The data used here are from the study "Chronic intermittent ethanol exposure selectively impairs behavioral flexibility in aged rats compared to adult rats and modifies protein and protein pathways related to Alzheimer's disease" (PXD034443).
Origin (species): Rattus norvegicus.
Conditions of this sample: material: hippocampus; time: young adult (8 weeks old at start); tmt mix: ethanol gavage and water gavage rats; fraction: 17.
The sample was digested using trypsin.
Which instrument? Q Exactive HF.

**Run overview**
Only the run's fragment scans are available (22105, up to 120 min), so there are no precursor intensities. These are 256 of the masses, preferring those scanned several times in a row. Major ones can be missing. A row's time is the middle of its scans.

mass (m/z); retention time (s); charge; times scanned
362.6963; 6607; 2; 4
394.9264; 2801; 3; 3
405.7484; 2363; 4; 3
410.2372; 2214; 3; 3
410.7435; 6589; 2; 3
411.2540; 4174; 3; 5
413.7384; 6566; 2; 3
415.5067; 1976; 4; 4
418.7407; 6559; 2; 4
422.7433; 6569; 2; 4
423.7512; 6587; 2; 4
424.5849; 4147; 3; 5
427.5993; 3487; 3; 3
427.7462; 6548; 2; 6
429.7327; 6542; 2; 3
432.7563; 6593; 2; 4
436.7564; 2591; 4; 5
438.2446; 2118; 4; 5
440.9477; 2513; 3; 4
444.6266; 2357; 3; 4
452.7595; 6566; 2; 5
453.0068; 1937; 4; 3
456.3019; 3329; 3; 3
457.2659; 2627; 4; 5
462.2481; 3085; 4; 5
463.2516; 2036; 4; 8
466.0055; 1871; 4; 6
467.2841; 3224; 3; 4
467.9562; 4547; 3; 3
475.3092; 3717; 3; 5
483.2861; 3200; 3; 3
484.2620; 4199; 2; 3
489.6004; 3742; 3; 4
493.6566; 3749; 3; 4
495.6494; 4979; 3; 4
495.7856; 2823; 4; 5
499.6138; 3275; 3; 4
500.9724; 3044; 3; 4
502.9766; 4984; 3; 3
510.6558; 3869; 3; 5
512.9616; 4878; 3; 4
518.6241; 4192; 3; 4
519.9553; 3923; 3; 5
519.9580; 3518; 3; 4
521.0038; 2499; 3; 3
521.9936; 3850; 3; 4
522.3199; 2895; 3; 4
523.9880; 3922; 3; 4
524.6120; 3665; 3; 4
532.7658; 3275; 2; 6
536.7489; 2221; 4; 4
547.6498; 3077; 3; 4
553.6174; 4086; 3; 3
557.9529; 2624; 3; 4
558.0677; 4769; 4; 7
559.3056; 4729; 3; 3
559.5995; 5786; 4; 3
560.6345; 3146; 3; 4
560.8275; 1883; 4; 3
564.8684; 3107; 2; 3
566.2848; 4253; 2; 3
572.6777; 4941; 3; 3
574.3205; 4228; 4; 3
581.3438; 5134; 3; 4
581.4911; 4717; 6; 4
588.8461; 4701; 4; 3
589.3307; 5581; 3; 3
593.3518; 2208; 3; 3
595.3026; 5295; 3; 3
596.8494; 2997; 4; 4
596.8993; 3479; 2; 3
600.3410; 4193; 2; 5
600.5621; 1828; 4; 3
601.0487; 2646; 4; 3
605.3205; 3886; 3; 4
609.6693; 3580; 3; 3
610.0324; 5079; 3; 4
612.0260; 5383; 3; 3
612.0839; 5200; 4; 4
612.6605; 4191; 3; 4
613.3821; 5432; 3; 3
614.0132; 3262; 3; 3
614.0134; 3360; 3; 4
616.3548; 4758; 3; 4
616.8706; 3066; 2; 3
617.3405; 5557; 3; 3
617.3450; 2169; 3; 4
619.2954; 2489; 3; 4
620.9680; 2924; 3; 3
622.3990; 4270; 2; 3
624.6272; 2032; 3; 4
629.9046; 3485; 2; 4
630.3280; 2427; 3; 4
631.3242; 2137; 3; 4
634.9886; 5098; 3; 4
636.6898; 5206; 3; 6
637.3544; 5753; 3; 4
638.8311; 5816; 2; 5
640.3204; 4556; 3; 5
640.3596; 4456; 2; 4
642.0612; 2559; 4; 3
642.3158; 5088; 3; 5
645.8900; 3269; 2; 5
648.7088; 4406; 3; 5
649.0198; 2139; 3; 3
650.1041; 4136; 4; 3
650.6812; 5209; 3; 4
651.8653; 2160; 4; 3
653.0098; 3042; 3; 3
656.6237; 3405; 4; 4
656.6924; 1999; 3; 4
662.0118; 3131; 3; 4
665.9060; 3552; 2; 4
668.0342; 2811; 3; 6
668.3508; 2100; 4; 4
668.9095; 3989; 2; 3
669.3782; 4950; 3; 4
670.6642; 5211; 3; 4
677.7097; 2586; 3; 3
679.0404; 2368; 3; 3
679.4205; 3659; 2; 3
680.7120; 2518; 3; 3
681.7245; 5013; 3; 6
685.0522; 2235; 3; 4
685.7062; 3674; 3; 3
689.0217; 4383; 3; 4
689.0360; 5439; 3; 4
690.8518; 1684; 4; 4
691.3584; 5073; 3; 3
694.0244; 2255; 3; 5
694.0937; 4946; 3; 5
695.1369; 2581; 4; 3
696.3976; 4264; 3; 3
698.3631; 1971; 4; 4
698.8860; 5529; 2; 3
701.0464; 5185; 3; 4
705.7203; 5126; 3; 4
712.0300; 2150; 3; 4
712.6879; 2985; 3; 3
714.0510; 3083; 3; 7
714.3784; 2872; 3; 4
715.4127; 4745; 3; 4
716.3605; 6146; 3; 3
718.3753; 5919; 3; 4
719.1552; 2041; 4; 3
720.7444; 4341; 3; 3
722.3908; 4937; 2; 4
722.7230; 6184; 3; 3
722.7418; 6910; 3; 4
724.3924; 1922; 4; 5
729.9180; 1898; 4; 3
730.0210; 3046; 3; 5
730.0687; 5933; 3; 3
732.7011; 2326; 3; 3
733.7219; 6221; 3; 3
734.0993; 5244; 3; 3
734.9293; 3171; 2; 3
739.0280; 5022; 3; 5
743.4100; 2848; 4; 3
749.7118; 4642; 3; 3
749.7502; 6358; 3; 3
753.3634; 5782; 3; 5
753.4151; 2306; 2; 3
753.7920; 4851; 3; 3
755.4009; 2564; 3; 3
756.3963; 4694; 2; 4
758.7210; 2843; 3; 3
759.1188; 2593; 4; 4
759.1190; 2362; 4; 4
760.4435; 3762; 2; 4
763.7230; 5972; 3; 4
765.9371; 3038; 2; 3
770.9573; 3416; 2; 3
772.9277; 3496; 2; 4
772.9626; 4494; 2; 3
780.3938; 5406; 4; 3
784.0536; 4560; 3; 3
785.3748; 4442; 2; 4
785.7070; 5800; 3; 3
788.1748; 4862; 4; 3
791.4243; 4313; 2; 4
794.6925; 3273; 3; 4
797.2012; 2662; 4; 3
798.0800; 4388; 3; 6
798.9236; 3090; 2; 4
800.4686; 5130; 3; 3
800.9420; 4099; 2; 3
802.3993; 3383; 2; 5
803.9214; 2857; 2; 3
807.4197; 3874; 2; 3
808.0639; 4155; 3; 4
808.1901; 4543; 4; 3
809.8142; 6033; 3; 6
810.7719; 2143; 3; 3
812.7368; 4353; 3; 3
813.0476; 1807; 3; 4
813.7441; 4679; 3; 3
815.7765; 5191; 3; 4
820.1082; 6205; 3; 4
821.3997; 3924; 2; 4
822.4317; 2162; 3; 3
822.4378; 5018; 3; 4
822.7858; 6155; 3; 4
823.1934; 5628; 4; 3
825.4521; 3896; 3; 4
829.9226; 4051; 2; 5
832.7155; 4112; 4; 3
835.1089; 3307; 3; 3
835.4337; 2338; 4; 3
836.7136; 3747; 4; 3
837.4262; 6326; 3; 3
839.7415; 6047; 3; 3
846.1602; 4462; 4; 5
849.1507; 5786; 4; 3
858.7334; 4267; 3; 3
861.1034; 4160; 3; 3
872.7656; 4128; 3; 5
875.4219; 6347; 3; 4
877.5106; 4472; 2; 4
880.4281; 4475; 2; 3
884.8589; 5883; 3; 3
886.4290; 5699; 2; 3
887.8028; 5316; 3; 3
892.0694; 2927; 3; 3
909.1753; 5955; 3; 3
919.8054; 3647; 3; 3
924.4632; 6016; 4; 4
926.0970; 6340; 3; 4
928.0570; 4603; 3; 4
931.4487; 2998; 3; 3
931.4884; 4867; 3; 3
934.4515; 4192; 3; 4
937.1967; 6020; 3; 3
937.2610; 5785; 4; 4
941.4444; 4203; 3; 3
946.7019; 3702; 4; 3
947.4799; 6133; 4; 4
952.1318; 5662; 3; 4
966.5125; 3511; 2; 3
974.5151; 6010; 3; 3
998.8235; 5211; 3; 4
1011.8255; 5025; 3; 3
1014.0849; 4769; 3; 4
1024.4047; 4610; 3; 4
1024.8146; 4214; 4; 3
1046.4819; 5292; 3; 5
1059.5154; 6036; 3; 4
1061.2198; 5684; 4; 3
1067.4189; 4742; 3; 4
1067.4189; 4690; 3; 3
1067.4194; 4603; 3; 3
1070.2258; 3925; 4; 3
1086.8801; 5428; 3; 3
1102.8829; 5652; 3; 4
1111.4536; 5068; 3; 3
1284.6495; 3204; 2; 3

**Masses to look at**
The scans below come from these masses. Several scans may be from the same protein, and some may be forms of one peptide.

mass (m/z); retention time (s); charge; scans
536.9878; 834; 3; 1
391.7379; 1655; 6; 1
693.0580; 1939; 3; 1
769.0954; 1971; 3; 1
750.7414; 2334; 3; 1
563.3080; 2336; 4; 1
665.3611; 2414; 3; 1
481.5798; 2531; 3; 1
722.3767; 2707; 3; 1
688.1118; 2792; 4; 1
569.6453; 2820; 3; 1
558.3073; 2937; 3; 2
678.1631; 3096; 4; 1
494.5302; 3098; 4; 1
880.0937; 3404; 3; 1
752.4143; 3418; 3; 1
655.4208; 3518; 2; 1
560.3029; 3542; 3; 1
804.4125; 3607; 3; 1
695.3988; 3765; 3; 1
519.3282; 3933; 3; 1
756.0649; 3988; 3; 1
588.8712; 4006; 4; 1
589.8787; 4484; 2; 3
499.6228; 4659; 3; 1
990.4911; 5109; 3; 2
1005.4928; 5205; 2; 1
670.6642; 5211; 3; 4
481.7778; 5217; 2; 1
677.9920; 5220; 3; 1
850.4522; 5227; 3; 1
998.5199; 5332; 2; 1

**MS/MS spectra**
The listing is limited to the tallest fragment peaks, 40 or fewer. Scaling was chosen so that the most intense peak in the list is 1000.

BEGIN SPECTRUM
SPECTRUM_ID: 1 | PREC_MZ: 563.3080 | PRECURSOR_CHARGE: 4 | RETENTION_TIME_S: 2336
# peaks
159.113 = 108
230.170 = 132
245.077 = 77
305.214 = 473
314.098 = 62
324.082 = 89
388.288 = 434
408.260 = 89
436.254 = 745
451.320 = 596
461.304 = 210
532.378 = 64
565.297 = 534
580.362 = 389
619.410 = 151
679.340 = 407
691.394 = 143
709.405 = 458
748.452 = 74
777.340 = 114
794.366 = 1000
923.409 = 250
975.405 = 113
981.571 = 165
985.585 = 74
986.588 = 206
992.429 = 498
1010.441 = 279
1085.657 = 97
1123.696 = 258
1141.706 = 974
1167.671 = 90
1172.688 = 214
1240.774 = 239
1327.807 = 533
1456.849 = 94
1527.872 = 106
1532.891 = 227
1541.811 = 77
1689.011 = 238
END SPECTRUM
Ion assignments:
mz,ion
794.366,b4
1141.706,y4
436.254,b1
451.320,y1
565.297,b2
1327.807,y6
992.429,b6-H2O
305.214,tag ion
709.405,y3
679.340,b3
580.362,y2
1010.441,b6
1123.696,y4-H2O
923.409,b5
1240.774,y5
619.410,internal SVK(+304.21)
691.394,y3-H2O
777.340,b4-NH3
1456.849,y7
408.260,a1
245.077,internal DE
1541.811,b8
748.452,internal ESVK(+304.21)
532.378,internal VK(+304.21)
Proposed sequence: (+304.21)-MENDESVK(+304.21)EEK(+304.21)
Probability correct: 0.99
Protein: Myelin expression factor 2 (Myef2, A0A0G2K402)

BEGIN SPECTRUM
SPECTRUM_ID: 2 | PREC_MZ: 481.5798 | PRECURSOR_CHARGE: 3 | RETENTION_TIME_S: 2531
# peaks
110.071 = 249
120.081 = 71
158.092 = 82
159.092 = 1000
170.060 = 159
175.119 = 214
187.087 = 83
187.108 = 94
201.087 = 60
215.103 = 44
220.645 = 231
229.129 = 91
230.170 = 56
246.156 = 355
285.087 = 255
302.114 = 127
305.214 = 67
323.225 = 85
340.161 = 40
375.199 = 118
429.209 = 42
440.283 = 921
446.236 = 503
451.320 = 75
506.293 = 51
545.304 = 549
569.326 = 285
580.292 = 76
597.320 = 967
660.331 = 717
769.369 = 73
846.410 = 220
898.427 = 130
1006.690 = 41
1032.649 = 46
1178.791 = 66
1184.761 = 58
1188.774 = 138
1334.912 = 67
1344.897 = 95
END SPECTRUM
Ion assignments:
mz,ion
159.092,immonium W
597.320,b2
440.283,a1
660.331,y6
545.304,y5
446.236,y4
246.156,y2
569.326,a2
846.410,y7
175.119,y1
898.427,b4
302.114,internal WD
375.199,y3
187.108,internal DV-CO
229.129,y2-NH3
158.092,y1-NH3
305.214,tag ion
201.087,internal AE
215.103,internal DV
429.209,y4-NH3
Proposed sequence: (+304.21)-YEWDVAEAR
Probability correct: 0.99
Protein: Elongation factor 2 (Eef2, P05197)

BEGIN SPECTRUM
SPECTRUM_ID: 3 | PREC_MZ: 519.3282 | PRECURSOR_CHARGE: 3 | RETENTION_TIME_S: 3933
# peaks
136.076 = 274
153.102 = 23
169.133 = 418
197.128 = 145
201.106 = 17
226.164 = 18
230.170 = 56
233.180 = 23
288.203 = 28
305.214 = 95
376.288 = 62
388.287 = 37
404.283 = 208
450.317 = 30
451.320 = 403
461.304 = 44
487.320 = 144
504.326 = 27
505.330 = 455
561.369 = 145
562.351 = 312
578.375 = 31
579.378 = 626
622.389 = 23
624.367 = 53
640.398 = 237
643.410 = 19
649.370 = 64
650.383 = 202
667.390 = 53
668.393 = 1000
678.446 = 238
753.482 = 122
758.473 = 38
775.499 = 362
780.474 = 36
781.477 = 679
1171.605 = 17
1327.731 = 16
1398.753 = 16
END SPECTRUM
Ion assignments:
mz,ion
668.393,b3
781.477,b4
579.378,y2
505.330,b2
169.133,internal PV-CO
451.320,y1
775.499,y4
562.351,y2-NH3
136.076,immonium Y
678.446,y3
640.398,a3
404.283,b1
650.383,b3-H2O
197.128,internal PV
561.369,y2-H2O
487.320,b2-H2O
753.482,a4
305.214,tag ion
376.288,a1
758.473,y4-NH3
226.164,y1²⁺
Proposed sequence: (+304.21)-VTYLPVQK(+304.21)
Probability correct: 0.99
Protein: Cysteine desulfurase (Nfs1, Q99P39)

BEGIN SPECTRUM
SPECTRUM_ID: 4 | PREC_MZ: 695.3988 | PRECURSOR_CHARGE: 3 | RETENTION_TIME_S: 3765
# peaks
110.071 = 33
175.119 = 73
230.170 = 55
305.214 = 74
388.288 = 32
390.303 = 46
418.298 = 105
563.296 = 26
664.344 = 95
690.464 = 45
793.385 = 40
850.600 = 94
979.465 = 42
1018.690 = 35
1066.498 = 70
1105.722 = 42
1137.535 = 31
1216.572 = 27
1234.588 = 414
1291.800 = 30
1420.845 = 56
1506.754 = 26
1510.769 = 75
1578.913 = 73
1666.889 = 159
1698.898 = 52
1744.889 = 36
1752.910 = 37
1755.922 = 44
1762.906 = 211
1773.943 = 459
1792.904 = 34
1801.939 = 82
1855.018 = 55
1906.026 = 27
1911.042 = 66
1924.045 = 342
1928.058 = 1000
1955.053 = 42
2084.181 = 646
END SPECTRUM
Ion assignments:
mz,ion
2084.181,parent
1234.588,y11
1666.889,y12
418.298,b1
664.344,y6
850.600,b2
305.214,tag ion
1578.913,b9
175.119,y1
1066.498,y9
1420.845,b7
390.303,a1
979.465,y8
1105.722,b5
793.385,y7
1018.690,b4
1137.535,y10
1291.800,b6
1216.572,y11-H2O
563.296,y5
Proposed sequence: (+304.21)-IK(+304.21)PASWETGISMR
Probability correct: 0.99
Protein: Neuropilin-1 (Nrp1, Q9QWJ9)

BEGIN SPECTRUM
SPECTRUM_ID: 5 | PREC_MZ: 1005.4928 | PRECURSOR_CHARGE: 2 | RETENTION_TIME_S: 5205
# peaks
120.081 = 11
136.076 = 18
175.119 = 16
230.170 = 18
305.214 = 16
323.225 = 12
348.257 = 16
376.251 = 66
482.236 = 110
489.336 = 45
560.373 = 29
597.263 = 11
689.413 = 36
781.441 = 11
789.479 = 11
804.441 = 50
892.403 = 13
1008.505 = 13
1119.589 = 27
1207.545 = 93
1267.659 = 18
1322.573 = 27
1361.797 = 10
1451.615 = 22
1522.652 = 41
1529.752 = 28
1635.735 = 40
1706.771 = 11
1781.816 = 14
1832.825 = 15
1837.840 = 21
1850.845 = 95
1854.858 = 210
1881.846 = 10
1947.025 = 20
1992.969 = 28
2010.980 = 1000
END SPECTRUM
Ion assignments:
mz,ion
482.236,y4
376.251,b1
804.441,b5
489.336,b2
689.413,b4
560.373,b3
1119.589,b8
136.076,immonium Y
305.214,tag ion
348.257,a1
175.119,y1
120.081,immonium F
597.263,y5
Proposed sequence: (+304.21)-ALAEDSDIFFDYSGR
Probability correct: 0.99
Protein: Cytoplasmic dynein 1 intermediate chain 1 (Dync1i1, Q63100)

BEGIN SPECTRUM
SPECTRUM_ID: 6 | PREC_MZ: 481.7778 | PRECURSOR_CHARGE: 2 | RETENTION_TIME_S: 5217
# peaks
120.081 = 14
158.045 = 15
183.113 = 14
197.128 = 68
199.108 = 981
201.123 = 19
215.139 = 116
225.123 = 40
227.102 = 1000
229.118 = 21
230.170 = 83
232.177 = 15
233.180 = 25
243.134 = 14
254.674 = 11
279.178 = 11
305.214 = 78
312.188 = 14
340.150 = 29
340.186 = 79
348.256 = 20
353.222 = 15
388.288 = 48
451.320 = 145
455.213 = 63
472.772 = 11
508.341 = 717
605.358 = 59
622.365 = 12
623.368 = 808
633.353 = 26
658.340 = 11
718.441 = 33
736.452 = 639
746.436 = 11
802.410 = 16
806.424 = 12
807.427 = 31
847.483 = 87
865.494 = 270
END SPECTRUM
Ion assignments: no ion series assigned
Proposed sequence: unassigned

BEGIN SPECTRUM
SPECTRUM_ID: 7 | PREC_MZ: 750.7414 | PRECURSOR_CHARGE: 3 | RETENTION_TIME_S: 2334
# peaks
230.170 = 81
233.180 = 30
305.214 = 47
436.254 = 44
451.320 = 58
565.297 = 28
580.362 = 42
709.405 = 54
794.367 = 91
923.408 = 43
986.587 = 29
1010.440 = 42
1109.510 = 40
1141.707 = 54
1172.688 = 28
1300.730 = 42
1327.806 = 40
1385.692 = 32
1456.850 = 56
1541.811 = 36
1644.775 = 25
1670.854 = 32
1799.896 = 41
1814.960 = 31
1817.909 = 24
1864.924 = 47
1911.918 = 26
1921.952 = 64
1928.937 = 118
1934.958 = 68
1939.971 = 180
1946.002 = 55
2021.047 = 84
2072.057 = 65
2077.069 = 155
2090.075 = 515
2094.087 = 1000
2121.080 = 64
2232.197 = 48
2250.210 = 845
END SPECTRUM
The same neutral mass as scan 1, in a different charge state and at about the same time. The peaks in common include that scan's b6, b8, y1, y2, y3, y4, y6 and y7.
Ion assignments:
mz,ion
2250.210,parent
794.367,b4
451.320,y1
1456.850,y7
1141.707,y4
709.405,y3
305.214,tag ion
436.254,b1
923.408,b5
1010.440,b6
580.362,y2
1799.896,b10
1327.806,y6
1109.510,b7
1541.811,b8
1670.854,b9
1814.960,y10
565.297,b2
Proposed sequence: (+304.21)-MENDESVK(+304.21)EEK(+304.21)
Probability correct: 0.99
Protein: Myelin expression factor 2 (Myef2, A0A0G2K402)

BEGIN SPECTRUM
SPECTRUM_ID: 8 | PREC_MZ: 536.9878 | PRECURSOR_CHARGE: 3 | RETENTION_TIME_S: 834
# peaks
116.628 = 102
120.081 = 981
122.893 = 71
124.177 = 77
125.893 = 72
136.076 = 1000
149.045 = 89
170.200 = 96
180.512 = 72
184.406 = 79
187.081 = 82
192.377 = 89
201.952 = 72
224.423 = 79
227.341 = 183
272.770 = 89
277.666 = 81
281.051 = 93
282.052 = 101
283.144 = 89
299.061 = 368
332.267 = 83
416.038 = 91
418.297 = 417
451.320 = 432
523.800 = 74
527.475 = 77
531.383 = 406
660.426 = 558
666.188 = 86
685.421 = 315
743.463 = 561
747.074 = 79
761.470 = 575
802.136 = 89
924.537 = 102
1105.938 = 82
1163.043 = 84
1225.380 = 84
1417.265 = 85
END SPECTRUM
Ion assignments:
mz,ion
136.076,immonium Y
120.081,immonium F
761.470,b4
743.463,b4-H2O
660.426,b3
451.320,y1
418.297,b1
531.383,b2
685.421,y3
924.537,b5
Proposed sequence: (+304.21)-LIETYFSK(+304.21)
Probability correct: 0.99
Protein: Myelin proteolipid protein (Plp1, P60203)

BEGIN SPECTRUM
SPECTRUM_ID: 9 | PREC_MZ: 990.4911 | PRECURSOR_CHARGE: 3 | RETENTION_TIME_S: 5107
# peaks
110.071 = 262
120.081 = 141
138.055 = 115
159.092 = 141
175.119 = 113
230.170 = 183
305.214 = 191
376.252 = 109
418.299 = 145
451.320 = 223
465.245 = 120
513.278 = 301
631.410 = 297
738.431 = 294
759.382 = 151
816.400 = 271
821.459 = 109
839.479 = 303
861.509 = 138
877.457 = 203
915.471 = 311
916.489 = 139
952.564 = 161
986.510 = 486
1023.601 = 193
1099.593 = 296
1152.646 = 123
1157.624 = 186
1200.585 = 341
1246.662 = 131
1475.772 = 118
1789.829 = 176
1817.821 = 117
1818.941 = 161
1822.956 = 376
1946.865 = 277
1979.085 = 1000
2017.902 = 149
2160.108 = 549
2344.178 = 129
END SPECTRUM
Ion assignments:
mz,ion
986.510,b6
915.471,b5
839.479,y5
1099.593,b7
738.431,y4
1946.865,b14
816.400,b4
110.071,immonium H
451.320,y1
1023.601,y7
305.214,tag ion
1789.829,a13
952.564,y6
759.382,b3
2017.902,b15
120.081,immonium F
1246.662,b8
1152.646,y8
465.245,b1
1817.821,b13
Proposed sequence: (+304.21)-C(+57.02)FFGVALFC(+57.02)GC(+57.02)GHEALTGTEK(+304.21)
Probability correct: 0.99
Protein: Myelin proteolipid protein (Plp1, P60203)

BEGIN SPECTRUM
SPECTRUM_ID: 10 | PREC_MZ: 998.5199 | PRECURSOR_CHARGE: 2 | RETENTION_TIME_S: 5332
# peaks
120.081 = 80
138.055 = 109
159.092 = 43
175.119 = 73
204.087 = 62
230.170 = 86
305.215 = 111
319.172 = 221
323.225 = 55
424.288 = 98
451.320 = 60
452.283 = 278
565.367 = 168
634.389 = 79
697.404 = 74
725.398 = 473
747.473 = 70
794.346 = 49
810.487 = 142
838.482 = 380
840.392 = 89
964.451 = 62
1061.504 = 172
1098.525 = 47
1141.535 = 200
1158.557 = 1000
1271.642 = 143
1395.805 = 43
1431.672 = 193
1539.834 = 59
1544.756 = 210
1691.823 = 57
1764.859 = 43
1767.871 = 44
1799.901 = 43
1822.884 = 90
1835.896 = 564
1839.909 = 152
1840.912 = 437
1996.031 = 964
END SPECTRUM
Ion assignments:
mz,ion
1158.557,y11
1996.031,parent
725.398,b3
838.482,b4
452.283,b1
319.172,y3
1544.756,y14
1141.535,y11-NH3
1431.672,y13
1061.504,y10
565.367,b2
1271.642,y12
810.487,a4
305.215,tag ion
424.288,a1
120.081,immonium F
697.404,a3
175.119,y1
964.451,y9
794.346,y7
Proposed sequence: (+304.21)-FLC(+57.02)LPPGITVC(+57.02)DSGR
Probability correct: 0.99
Protein: Vacuolar protein sorting-associated protein 11 homolog (Vps11, D3ZTB4)

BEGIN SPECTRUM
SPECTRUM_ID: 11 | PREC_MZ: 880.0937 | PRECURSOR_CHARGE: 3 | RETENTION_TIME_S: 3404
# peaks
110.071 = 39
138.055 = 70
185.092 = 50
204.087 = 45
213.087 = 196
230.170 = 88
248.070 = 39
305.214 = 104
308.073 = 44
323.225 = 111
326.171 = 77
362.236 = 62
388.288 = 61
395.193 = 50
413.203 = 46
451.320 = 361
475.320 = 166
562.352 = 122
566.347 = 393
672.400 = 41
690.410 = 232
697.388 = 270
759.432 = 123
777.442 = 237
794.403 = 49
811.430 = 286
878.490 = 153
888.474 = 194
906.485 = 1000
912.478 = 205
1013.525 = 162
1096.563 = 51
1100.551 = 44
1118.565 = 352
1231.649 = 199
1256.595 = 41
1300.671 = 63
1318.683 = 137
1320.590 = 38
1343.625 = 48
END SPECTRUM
Ion assignments:
mz,ion
906.485,b6
566.347,y2
451.320,y1
1118.565,b8
811.430,y4
697.388,y3
777.442,b5
690.410,b4
912.478,y5
1231.649,b9
213.087,internal PD
888.474,b6-H2O
475.320,b2
1013.525,y6
878.490,a6
1318.683,b10
759.432,b5-H2O
562.352,b3
305.214,tag ion
326.171,internal PDL
1300.671,b10-H2O
362.236,b1
1096.563,y7-CH4SO
185.092,internal PD-CO
794.403,y4-NH3
1343.625,y9-CH4SO
413.203,internal PDLS
308.073,internal C(+57.02)M(+15.99)
1100.551,b8-H2O
1256.595,y8-CH4SO
672.400,b4-H2O
248.070,internal SC(+57.02)
1320.590,y8
Proposed sequence: (+304.21)-GISQSEPDLSC(+57.02)M(+15.99)TTNMDK(+304.21)
Probability correct: 0.99
Protein: Voltage-dependent R-type calcium channel subunit alpha-1E (Cacna1e, Q07652)

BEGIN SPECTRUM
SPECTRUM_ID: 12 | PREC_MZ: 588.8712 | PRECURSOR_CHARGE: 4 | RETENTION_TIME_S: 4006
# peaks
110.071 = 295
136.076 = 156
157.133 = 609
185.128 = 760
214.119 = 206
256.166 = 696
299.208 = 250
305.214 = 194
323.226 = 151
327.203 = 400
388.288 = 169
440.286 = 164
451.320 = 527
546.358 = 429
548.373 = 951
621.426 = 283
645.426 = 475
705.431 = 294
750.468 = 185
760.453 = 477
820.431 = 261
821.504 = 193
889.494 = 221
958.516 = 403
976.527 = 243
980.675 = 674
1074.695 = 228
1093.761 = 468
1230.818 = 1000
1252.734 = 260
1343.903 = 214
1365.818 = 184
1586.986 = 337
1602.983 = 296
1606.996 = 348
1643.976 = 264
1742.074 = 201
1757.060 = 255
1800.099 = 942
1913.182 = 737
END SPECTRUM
Ion assignments:
mz,ion
1230.818,y5
548.373,y2
1800.099,y11
185.128,b2
1913.182,y12
256.166,b3
980.675,y3
157.133,a2
451.320,y1
1093.761,y4
327.203,b4
1586.986,y8
110.071,immonium H
299.208,a4
1343.903,y6
214.119,internal AAA
305.214,tag ion
440.286,b5
Proposed sequence: LAAAILGGVDQIHIK(+304.21)PK(+304.21)
Probability correct: 0.99
Protein: RCG32973 (Fbll1, A6HDI9)

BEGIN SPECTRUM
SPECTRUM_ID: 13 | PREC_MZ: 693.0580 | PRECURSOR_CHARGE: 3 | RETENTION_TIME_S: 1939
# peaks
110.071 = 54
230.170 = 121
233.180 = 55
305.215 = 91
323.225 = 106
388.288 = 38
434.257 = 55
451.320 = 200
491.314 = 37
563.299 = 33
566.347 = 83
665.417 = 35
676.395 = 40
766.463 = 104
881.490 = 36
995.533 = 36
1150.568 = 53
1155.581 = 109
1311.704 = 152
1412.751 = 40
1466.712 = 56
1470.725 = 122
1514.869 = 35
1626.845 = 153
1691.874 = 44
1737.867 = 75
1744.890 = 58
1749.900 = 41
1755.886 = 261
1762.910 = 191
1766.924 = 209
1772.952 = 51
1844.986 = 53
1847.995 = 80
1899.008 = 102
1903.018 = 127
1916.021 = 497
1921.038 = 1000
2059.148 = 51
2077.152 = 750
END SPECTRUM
Ion assignments:
mz,ion
2077.152,parent
451.320,y1
1626.845,b9
1311.704,b6
766.463,y4
305.215,tag ion
566.347,y2
434.257,b1
1412.751,b7
995.533,y6
881.490,y5
665.417,y3
1514.869,y8
563.299,b2
Proposed sequence: (+304.21)-EESK(+304.21)NDTVDK(+304.21)
Probability correct: 0.99
Protein: Ral GTPase-activating protein subunit alpha-1 (Ralgapa1, O55007)

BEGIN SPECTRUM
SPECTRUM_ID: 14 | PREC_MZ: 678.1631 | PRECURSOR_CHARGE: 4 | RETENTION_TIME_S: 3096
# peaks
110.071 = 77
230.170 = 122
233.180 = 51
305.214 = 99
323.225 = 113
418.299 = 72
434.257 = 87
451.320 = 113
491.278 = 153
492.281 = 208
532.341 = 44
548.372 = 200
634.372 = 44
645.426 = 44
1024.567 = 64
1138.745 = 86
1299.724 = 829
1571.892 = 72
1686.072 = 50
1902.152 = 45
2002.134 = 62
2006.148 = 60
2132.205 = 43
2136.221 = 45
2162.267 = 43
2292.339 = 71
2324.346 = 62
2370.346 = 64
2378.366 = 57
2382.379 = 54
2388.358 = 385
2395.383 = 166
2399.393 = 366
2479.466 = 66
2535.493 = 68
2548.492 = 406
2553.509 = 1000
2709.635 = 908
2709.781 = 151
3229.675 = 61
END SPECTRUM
Ion assignments:
mz,ion
2709.635,parent
548.372,y2
451.320,y1
305.214,tag ion
1138.745,y5
1571.892,b8
418.299,b1
2292.339,y12
1024.567,b6
1686.072,y7
1902.152,y9
532.341,b2
645.426,b3
2162.267,b11
Proposed sequence: (+304.21)-INLYTDK(+304.21)DTGK(+304.21)PK(+304.21)
Probability correct: 0.90
Protein: TATA-box binding protein associated factor 15 (Taf15, B2RYG5)

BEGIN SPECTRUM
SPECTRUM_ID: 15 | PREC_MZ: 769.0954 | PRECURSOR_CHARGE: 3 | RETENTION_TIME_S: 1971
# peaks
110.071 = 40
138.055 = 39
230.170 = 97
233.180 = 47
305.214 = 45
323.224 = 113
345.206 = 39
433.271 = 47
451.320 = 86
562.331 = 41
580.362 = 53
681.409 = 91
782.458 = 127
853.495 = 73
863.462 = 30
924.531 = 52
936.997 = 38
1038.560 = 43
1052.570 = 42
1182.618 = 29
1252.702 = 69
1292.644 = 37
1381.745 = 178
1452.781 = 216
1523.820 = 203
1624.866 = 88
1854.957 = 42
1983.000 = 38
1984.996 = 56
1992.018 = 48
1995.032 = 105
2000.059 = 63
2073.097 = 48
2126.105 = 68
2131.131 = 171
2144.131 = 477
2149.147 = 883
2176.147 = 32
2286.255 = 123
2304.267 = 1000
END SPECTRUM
Ion assignments:
mz,ion
1452.781,b7
1523.820,b8
1381.745,b6
782.458,y4
681.409,y3
1624.866,b9
451.320,y1
853.495,y5
1252.702,b5
580.362,y2
924.531,y6
433.271,b1
305.214,tag ion
1854.957,b11
562.331,b4²⁺
936.997,y11²⁺
863.462,b10²⁺
1182.618,y8
Proposed sequence: (+304.21)-QK(+304.21)EEEEAATTEK(+304.21)
Probability correct: 0.99
Protein: G patch domain-containing protein 4 (Gpatch4, Q566R3)

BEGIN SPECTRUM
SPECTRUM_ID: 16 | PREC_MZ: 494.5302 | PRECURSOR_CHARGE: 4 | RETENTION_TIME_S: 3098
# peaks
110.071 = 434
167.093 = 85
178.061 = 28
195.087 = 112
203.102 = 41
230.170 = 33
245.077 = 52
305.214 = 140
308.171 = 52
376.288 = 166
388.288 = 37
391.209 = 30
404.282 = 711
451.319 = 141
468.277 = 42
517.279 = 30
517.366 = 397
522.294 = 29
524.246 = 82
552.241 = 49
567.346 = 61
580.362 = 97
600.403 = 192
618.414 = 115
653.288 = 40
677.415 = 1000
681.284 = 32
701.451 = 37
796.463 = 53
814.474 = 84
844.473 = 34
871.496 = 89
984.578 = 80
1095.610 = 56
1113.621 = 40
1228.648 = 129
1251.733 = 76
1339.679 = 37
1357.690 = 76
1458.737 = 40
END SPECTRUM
Ion assignments:
mz,ion
677.415,y3
404.282,b1
110.071,immonium H
517.366,b2
600.403,b3-H2O
376.288,a1
451.319,y1
305.214,tag ion
1228.648,y8
618.414,b3
195.087,internal GH
580.362,y2
871.496,y5
167.093,internal GH-CO
814.474,y4
984.578,y6
1357.690,y9
1095.610,y7-H2O
796.463,y4-H2O
245.077,internal ED
308.171,internal LGH
1113.621,y7
1458.737,y10
1339.679,y9-H2O
844.473,b5-H2O
Proposed sequence: (+304.21)-VLTEDELGHPEK(+304.21)
Probability correct: 0.99
Protein: Farnesyl pyrophosphate synthase (Fdps, P05369)

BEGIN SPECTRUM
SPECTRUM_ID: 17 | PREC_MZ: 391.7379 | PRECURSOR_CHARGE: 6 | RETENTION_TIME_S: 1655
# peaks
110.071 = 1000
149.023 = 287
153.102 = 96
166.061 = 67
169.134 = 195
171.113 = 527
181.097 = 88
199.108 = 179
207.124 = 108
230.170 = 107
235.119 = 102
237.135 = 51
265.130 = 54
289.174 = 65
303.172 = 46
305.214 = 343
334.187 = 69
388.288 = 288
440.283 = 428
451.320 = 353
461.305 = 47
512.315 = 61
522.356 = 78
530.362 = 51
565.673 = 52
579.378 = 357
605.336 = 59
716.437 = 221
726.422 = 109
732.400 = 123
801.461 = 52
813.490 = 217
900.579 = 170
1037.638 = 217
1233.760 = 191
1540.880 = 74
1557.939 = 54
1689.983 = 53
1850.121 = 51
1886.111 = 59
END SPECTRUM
Ion assignments:
mz,ion
110.071,immonium H
579.378,y3
451.320,y1
305.214,tag ion
716.437,y4
813.490,y5
522.356,y2
334.187,internal PVH
Proposed sequence: (+304.21)-TPTPVHYK(+304.21)PHGAK(+304.21)
Probability correct: 0.90
Protein: Large ribosomal subunit protein bL28m (Mrpl28, A0A8I6AFT9)

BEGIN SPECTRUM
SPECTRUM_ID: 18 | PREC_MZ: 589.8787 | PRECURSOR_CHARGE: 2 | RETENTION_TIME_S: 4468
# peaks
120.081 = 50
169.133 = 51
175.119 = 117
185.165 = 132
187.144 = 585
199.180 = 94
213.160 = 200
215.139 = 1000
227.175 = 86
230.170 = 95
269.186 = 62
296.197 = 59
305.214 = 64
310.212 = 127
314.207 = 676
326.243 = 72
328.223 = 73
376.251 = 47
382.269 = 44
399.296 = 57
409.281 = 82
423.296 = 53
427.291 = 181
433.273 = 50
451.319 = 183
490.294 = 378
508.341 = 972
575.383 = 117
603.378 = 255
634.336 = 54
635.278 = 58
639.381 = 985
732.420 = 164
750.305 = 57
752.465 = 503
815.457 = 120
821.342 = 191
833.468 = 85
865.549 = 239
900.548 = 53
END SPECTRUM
Ion assignments:
mz,ion
215.139,b2
639.381,y3
508.341,y2
314.207,b3
187.144,a2
752.465,y4
865.549,y5
213.160,internal LV
451.319,y1
427.291,b4
185.165,internal LV-CO
199.180,internal LL-CO
227.175,internal LL
409.281,b4-H2O
326.243,internal LVL
305.214,tag ion
296.197,b3-H2O
399.296,a4
Proposed sequence: TLVLLMGK(+304.21)
Probability correct: 0.99
Protein: Profilin-1 (Pfn1, P62963)

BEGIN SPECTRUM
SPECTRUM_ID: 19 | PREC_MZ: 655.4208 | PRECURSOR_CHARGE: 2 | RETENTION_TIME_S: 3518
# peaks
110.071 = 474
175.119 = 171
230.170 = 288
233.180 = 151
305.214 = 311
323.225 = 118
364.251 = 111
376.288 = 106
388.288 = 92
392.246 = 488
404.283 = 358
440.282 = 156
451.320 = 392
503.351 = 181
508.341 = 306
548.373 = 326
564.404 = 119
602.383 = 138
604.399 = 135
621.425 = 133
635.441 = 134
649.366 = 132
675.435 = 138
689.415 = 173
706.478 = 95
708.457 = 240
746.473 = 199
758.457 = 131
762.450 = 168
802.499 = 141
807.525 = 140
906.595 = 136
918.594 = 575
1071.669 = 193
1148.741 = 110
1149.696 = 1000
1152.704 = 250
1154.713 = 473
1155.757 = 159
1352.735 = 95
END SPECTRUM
Ion assignments:
mz,ion
918.594,y6
392.246,b1
451.320,y1
305.214,tag ion
508.341,y2
708.457,y4
689.415,b4
802.499,b5
602.383,b3
604.399,y3-NH3
621.425,y3
364.251,a1
Proposed sequence: (+304.21)-SPLSLGK(+304.21)
Probability correct: 0.99
Protein: Voltage-dependent R-type calcium channel subunit alpha-1E (Cacna1e, Q07652)

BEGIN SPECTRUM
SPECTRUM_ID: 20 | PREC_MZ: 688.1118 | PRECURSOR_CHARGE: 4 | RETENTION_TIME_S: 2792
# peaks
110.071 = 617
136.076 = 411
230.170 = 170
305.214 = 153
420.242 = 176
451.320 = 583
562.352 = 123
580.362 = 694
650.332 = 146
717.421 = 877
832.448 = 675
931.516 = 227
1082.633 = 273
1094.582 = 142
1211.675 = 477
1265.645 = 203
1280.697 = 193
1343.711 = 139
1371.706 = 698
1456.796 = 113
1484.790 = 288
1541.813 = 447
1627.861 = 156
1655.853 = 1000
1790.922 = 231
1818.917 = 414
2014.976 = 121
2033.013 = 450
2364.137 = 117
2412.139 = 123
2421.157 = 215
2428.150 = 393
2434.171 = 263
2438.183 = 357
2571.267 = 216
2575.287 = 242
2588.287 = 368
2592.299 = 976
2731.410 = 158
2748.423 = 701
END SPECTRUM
Ion assignments:
mz,ion
1655.853,b9
717.421,y3
1371.706,b6
580.362,y2
832.448,y4
110.071,immonium H
451.320,y1
1211.675,b5
2033.013,b12
1541.813,b8
1818.917,b10
136.076,immonium Y
1484.790,b7
1082.633,b4
1790.922,a10
931.516,y5
1265.645,y8
420.242,b1
1627.861,a9
305.214,tag ion
650.332,b3
1094.582,y6
1343.711,a6
562.352,y2-H2O
1456.796,a7
Proposed sequence: (+304.21)-DTEK(+304.21)EC(+57.02)IGNYVDHEK(+304.21)
Probability correct: 0.99
Protein: Voltage-dependent R-type calcium channel subunit alpha-1E (Cacna1e, Q07652)

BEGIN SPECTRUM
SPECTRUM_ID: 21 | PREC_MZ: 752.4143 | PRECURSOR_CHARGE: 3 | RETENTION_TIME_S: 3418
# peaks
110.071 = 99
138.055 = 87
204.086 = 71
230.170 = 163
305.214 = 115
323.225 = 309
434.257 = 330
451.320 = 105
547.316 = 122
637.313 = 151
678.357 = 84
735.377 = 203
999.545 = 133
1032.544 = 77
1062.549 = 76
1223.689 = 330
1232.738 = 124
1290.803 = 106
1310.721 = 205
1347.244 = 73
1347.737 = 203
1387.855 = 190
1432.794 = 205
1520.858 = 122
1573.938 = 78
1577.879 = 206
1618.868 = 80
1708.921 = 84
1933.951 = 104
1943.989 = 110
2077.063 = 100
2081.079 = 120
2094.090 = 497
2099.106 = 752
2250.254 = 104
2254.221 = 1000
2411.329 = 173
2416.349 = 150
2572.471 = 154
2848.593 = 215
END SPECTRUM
Ion assignments:
mz,ion
1223.689,y8
1577.879,y12
1310.721,y9
735.377,b4
637.313,y5
547.316,b2
1520.858,y11
305.214,tag ion
1708.921,y13
678.357,b3
1032.544,b7
Proposed sequence: (+304.21)-NQMGPISPGK(+304.21)PMFSR
Probability correct: 0.99
Protein: Family with sequence similarity 120 member C (Fam120c, A0A8I6A052)

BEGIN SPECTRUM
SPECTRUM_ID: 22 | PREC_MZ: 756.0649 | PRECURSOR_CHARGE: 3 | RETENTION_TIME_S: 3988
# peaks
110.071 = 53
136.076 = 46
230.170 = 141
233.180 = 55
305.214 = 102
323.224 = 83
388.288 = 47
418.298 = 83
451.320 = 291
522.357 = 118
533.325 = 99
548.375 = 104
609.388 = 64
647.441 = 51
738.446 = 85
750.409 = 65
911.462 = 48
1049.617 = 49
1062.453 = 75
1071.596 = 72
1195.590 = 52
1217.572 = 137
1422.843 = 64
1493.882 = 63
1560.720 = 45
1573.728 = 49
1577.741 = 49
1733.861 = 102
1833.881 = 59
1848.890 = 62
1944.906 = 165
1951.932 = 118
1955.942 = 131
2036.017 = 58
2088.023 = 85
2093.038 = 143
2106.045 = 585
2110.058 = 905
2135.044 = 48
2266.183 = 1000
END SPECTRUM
Ion assignments:
mz,ion
2266.183,parent
451.320,y1
1217.572,b8
305.214,tag ion
1733.861,y13
533.325,b2
418.298,b1
1848.890,y14
1049.617,y7
136.076,immonium Y
Proposed sequence: (+304.21)-IDQYQGADAVGLEEK(+304.21) with a sodium ion in place of a proton (+21.982 Da) (unlocalised)
Probability correct: 0.40
Protein: Thioredoxin-like protein 1 (Txnl1, Q920J4), if the peptide is right

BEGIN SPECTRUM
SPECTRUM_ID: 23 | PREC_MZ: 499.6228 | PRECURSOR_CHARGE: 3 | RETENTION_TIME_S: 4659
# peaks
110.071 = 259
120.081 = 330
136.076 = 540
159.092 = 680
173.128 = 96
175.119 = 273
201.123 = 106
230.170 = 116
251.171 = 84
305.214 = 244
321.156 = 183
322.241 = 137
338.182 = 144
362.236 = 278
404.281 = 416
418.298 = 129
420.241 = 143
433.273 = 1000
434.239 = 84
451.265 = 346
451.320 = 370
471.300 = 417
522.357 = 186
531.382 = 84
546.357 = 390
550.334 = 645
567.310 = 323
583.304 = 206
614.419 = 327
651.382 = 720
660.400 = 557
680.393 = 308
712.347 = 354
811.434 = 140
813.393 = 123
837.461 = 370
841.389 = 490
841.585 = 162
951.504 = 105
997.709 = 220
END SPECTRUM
Ion assignments:
mz,ion
433.273,b1
651.382,y5
159.092,immonium W
550.334,y4
660.400,b3
136.076,immonium Y
546.357,b2
837.461,y6
451.265,y3
175.119,y1
305.214,tag ion
321.156,y2-NH3
338.182,y2
201.123,internal TV
951.504,y7
173.128,internal TV-CO
434.239,y3-NH3
Proposed sequence: (+304.21)-QINWTVLYR
Probability correct: 0.99
Protein: Large ribosomal subunit protein eL24 (Rpl24, P83732)

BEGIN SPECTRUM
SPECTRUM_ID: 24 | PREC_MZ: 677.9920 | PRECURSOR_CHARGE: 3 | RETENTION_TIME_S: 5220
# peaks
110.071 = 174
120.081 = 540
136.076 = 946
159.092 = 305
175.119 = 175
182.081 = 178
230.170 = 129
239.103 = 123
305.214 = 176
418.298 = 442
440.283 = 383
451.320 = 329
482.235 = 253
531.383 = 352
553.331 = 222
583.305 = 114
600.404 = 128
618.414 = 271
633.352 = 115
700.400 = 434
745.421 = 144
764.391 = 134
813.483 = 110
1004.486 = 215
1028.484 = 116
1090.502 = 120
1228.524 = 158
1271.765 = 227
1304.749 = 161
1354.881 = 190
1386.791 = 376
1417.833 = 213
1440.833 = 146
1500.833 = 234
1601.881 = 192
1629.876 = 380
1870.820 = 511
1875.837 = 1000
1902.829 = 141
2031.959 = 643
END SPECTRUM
Ion assignments:
mz,ion
136.076,immonium Y
2031.959,parent
120.081,immonium F
482.235,y4
1004.486,y8
305.214,tag ion
175.119,y1
1228.524,y10
1028.484,b7
Proposed sequence: (+304.21)-ALAEDSDIFFDYSGR plus a sodium ion in place of a proton (+21.982 Da), site not determined
Probability correct: 0.35
Protein: Cytoplasmic dynein 1 intermediate chain 1 (Dync1i1, Q63100), if the peptide is right

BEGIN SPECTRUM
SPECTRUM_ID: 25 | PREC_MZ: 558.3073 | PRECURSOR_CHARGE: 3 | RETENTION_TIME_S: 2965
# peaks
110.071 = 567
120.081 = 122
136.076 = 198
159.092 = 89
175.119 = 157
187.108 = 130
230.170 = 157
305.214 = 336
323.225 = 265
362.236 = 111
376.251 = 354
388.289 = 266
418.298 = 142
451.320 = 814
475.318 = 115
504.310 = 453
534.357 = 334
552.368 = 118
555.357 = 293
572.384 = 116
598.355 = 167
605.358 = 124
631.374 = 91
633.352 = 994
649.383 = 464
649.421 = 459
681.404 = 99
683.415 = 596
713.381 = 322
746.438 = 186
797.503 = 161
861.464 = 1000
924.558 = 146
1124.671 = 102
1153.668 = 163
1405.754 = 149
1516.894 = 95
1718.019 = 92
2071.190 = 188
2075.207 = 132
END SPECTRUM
Ion assignments:
mz,ion
861.464,b5
633.352,b3
451.320,y1
649.383,y3-CH4SO
504.310,b2
376.251,b1
305.214,tag ion
534.357,y2-CH4SO
713.381,y3
746.438,b4
598.355,y2
605.358,a3
Proposed sequence: (+304.21)-AQELDVDM(+15.99)K(+304.21)
Probability correct: 0.99
Protein: NADH dehydrogenase [ubiquinone] iron-sulfur protein 8, mitochondrial (Ndufs8, A0A8I6AL00)

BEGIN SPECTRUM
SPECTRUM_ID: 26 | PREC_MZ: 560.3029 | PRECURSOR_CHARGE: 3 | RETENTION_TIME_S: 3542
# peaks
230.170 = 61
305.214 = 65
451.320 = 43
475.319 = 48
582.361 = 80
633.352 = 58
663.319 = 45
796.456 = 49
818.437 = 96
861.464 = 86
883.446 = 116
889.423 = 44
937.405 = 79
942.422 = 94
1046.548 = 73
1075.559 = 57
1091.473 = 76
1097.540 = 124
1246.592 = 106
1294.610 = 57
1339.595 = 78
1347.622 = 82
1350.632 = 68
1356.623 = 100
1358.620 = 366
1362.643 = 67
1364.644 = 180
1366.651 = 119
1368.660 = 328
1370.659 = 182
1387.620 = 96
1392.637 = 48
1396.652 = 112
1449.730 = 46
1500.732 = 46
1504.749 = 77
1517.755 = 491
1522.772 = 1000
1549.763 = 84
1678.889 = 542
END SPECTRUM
Ion assignments:
mz,ion
1678.889,parent
1097.540,b7
818.437,y4
861.464,b5
582.361,y2
1046.548,y6
305.214,tag ion
633.352,b3
451.320,y1
Proposed sequence: (+304.21)-AQELDVDMK(+304.21) and a sodium ion in place of a proton (+21.982 Da), position not fixed by the fragments
Probability correct: 0.40
Protein: NADH dehydrogenase [ubiquinone] iron-sulfur protein 8, mitochondrial (Ndufs8, A0A8I6AL00), if the peptide is right

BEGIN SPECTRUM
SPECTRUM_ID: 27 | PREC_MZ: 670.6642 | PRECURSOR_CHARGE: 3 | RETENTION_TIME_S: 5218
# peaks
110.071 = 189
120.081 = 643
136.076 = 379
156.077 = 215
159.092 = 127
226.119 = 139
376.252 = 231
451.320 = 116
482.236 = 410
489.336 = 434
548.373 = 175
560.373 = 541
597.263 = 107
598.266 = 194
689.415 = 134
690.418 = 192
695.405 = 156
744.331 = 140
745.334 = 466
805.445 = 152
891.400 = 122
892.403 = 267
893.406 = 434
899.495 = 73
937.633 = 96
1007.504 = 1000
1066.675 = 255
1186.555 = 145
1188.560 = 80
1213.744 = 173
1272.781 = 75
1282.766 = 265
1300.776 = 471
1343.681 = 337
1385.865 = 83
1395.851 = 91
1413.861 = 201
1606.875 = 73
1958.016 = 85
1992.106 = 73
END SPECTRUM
Same neutral mass as scan 5, in a different charge state and at about the same time. The peaks in common include scan 5's b1, b2, b3, b4, y4 and y5.
Ion assignments:
mz,ion
120.081,immonium F
560.373,b3
489.336,b2
482.236,y4
136.076,immonium Y
376.252,b1
744.331,y6
689.415,b4
891.400,y7
597.263,y5
Proposed sequence: (+304.21)-ALAEDSDIFFDYSGR
Probability correct: 0.99
Protein: Cytoplasmic dynein 1 intermediate chain 1 (Dync1i1, Q63100)

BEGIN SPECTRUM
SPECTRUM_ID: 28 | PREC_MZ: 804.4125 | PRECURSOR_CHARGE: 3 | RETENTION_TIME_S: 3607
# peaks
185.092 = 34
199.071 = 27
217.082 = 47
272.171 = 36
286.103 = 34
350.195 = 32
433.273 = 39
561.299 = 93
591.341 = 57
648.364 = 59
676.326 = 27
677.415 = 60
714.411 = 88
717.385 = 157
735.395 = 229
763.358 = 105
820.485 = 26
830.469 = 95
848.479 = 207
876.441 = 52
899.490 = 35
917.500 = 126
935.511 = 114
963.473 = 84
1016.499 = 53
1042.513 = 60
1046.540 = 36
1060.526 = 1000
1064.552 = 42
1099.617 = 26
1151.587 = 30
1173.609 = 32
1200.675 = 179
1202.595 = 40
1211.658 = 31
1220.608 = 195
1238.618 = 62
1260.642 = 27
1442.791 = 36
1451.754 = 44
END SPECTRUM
Ion assignments:
mz,ion
1060.526,y10
735.395,b5
848.479,b6
1220.608,b10-H2O
717.385,b5-H2O
917.500,b7-H2O
935.511,b7
763.358,y7
830.469,b6-H2O
561.299,y5
963.473,y9
1238.618,b10
1042.513,y10-H2O
648.364,b4
591.341,b3
876.441,y8
217.082,internal SE
1064.552,b8
433.273,b1
1046.540,b8-H2O
272.171,y2
185.092,internal PS
1173.609,y11
1151.587,b9
1260.642,y12
199.071,internal SE-H2O
676.326,y6
820.485,a6
Proposed sequence: (+304.21)-QGTGSLSESSIPSISDTSTPR
Probability correct: 0.99
Protein: Voltage-dependent R-type calcium channel subunit alpha-1E (Cacna1e, Q07652)

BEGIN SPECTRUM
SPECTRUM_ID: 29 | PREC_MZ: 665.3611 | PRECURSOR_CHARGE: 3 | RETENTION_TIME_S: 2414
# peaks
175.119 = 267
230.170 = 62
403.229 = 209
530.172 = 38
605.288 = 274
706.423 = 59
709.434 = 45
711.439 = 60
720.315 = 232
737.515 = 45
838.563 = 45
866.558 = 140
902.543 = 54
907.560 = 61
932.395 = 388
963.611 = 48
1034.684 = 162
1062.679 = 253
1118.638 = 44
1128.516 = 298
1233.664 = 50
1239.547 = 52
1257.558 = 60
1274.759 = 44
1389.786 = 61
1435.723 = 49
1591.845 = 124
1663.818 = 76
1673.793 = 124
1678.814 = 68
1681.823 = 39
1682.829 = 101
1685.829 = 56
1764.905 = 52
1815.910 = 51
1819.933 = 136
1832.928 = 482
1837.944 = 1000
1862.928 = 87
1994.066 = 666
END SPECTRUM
Ion assignments:
mz,ion
1994.066,parent
932.395,y8
1128.516,y10
605.288,y5
175.119,y1
1062.679,b4
720.315,y6
403.229,y3
1034.684,a4
866.558,b2
1591.845,b9
1389.786,b7
1257.558,y11
1239.547,y11-H2O
963.611,b3
737.515,b1
838.563,a2
1274.759,b6
530.172,internal PDDSD
Proposed sequence: (+304.21)-K(+304.21)EPVPDDSDLDR
Probability correct: 0.99
Protein: Cytoplasmic dynein 1 intermediate chain 1 (Dync1i1, Q63100)

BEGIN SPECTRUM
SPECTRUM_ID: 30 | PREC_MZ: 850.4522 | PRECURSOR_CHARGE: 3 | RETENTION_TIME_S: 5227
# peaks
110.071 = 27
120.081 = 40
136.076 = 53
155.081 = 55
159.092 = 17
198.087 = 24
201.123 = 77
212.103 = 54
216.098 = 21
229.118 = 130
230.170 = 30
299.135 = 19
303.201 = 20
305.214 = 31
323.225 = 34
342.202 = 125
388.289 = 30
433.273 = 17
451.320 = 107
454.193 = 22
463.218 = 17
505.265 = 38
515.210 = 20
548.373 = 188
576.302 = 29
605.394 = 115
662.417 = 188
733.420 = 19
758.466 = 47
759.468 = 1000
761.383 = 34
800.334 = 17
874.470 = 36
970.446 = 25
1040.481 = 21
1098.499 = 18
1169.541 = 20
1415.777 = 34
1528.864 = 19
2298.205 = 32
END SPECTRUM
Ion assignments:
mz,ion
759.468,y5
548.373,y2
662.417,y4
229.118,b2
342.202,b3
605.394,y3
451.320,y1
201.123,a2
155.081,internal PG
212.103,internal PGG
136.076,immonium Y
505.265,b4
874.470,b8
761.383,b7
305.214,tag ion
576.302,b5
198.087,internal TN-H2O
216.098,internal TN
303.201,y3²⁺
Proposed sequence: DLLYAQGLGDITDTNTVPGGPK(+304.21)
Probability correct: 0.99
Protein: Kinesin-like protein KIF1A (Kif1a, F1M4A4)

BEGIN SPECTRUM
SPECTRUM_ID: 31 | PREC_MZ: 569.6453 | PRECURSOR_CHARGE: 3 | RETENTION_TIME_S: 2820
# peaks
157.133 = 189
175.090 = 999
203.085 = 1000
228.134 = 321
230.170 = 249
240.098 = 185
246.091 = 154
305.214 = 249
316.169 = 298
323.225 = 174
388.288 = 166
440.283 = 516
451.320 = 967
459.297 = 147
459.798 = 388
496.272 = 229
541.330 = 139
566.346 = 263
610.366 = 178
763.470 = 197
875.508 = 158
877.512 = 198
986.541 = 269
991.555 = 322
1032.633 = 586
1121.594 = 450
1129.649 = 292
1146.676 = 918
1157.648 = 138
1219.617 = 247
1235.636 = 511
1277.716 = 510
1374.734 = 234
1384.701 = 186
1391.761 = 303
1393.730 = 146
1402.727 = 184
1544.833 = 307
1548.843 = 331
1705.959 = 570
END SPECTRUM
Ion assignments: no ion series assigned
Proposed sequence: no confident match

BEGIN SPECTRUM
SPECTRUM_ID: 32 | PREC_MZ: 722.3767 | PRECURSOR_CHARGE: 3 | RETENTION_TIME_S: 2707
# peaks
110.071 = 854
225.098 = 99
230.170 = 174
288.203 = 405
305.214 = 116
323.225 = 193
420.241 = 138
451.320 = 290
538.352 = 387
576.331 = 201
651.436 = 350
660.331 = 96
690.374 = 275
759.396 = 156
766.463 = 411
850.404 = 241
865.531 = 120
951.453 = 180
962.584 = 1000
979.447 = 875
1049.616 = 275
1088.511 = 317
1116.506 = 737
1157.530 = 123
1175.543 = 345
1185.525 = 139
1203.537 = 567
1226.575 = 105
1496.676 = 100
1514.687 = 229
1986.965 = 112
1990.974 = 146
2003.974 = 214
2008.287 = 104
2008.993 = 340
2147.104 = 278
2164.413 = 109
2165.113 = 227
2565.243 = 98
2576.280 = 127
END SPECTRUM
Ion assignments:
mz,ion
962.584,y6
979.447,b6
110.071,immonium H
1116.506,b7
1203.537,b8
766.463,y4
538.352,y2
651.436,y3
1175.543,a8
1088.511,a7
451.320,y1
690.374,b4
1049.616,y7
850.404,b5
1514.687,b11
2165.113,parent
576.331,b3
951.453,a6
1185.525,b8-H2O
420.241,b1
865.531,y5
305.214,tag ion
1496.676,b11-H2O
225.098,internal HS
Proposed sequence: (+304.21)-N(+0.98)GVNC(+57.02)EHSPVDLSK(+304.21)
Probability correct: 0.99
Protein: Electroneutral sodium bicarbonate exchanger 1 (Slc4a8, Q6RVG2)

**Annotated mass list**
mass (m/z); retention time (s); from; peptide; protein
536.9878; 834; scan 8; (+304.21)-LIETYFSK(+304.21); Plp1
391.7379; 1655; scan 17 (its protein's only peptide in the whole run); (+304.21)-TPTPVHYK(+304.21)PHGAK(+304.21); Mrpl28 (rests on one peptide)
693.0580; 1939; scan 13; (+304.21)-EESK(+304.21)NDTVDK(+304.21); Ralgapa1
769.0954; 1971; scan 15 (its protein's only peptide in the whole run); (+304.21)-QK(+304.21)EEEEAATTEK(+304.21); Gpatch4 (rests on one peptide)
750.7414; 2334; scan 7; (+304.21)-MENDESVK(+304.21)EEK(+304.21); Myef2
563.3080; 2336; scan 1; (+304.21)-MENDESVK(+304.21)EEK(+304.21); Myef2
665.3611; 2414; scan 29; (+304.21)-K(+304.21)EPVPDDSDLDR; Dync1i1
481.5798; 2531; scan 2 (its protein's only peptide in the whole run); (+304.21)-YEWDVAEAR; Eef2 (rests on one peptide)
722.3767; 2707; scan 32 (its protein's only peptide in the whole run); (+304.21)-N(+0.98)GVNC(+57.02)EHSPVDLSK(+304.21); Slc4a8 (rests on one peptide)
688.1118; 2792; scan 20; (+304.21)-DTEK(+304.21)EC(+57.02)IGNYVDHEK(+304.21); Cacna1e
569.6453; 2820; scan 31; unknown; -
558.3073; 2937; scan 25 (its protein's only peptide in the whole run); (+304.21)-AQELDVDM(+15.99)K(+304.21); Ndufs8 (rests on one peptide)
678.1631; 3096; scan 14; (+304.21)-INLYTDK(+304.21)DTGK(+304.21)PK(+304.21); Taf15
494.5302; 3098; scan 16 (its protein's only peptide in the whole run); (+304.21)-VLTEDELGHPEK(+304.21); Fdps (rests on one peptide)
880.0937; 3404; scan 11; (+304.21)-GISQSEPDLSC(+57.02)M(+15.99)TTNMDK(+304.21); Cacna1e
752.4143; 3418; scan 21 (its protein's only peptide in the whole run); (+304.21)-NQMGPISPGK(+304.21)PMFSR; Fam120c (rests on one peptide)
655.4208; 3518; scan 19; (+304.21)-SPLSLGK(+304.21); Cacna1e
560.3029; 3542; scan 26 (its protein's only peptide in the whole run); (+304.21)-AQELDVDMK(+304.21) and a sodium ion in place of a proton (+21.982 Da), position not fixed by the fragments (only a guess); Ndufs8, if the peptide is right (rests on one peptide)
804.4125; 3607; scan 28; (+304.21)-QGTGSLSESSIPSISDTSTPR; Cacna1e
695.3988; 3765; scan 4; (+304.21)-IK(+304.21)PASWETGISMR; Nrp1
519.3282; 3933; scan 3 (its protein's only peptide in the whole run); (+304.21)-VTYLPVQK(+304.21); Nfs1 (rests on one peptide)
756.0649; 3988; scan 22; (+304.21)-IDQYQGADAVGLEEK(+304.21) + a sodium ion in place of a proton (+21.982 Da) (site open) (only a guess); Txnl1, if the peptide is right
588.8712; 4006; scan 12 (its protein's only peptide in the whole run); LAAAILGGVDQIHIK(+304.21)PK(+304.21); Fbll1 (rests on one peptide)
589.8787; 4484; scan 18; TLVLLMGK(+304.21); Pfn1
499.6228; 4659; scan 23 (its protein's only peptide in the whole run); (+304.21)-QINWTVLYR; Rpl24 (rests on one peptide)
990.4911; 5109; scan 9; (+304.21)-C(+57.02)FFGVALFC(+57.02)GC(+57.02)GHEALTGTEK(+304.21); Plp1
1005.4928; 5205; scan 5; (+304.21)-ALAEDSDIFFDYSGR; Dync1i1
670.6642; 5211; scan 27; (+304.21)-ALAEDSDIFFDYSGR; Dync1i1
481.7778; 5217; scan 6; unknown; -
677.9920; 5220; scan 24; (+304.21)-ALAEDSDIFFDYSGR, carrying a sodium ion in place of a proton (+21.982 Da) at an undetermined site (only a guess); Dync1i1, if the peptide is right
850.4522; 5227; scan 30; DLLYAQGLGDITDTNTVPGGPK(+304.21); Kif1a
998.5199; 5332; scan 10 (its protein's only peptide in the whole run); (+304.21)-FLC(+57.02)LPPGITVC(+57.02)DSGR; Vps11 (rests on one peptide)

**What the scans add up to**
- Scans 5, 27 and 29: 2 peptides of Cytoplasmic dynein 1 intermediate chain 1 (Dync1i1, Q63100). These scans cover residues 43-54 and 242-256 of its 643 residues. Scan 24 may belong here too.
- Scans 8 and 9: 2 peptides of Myelin proteolipid protein (Plp1, P60203). These scans cover residues 25-53 of its 277 residues.
- Scans 11, 19, 20 and 28: 4 peptides of Voltage-dependent R-type calcium channel subunit alpha-1E (Cacna1e, Q07652). These scans cover residues 823-829, 997-1014, 1276-1290 and 2042-2062 of its 2222 residues.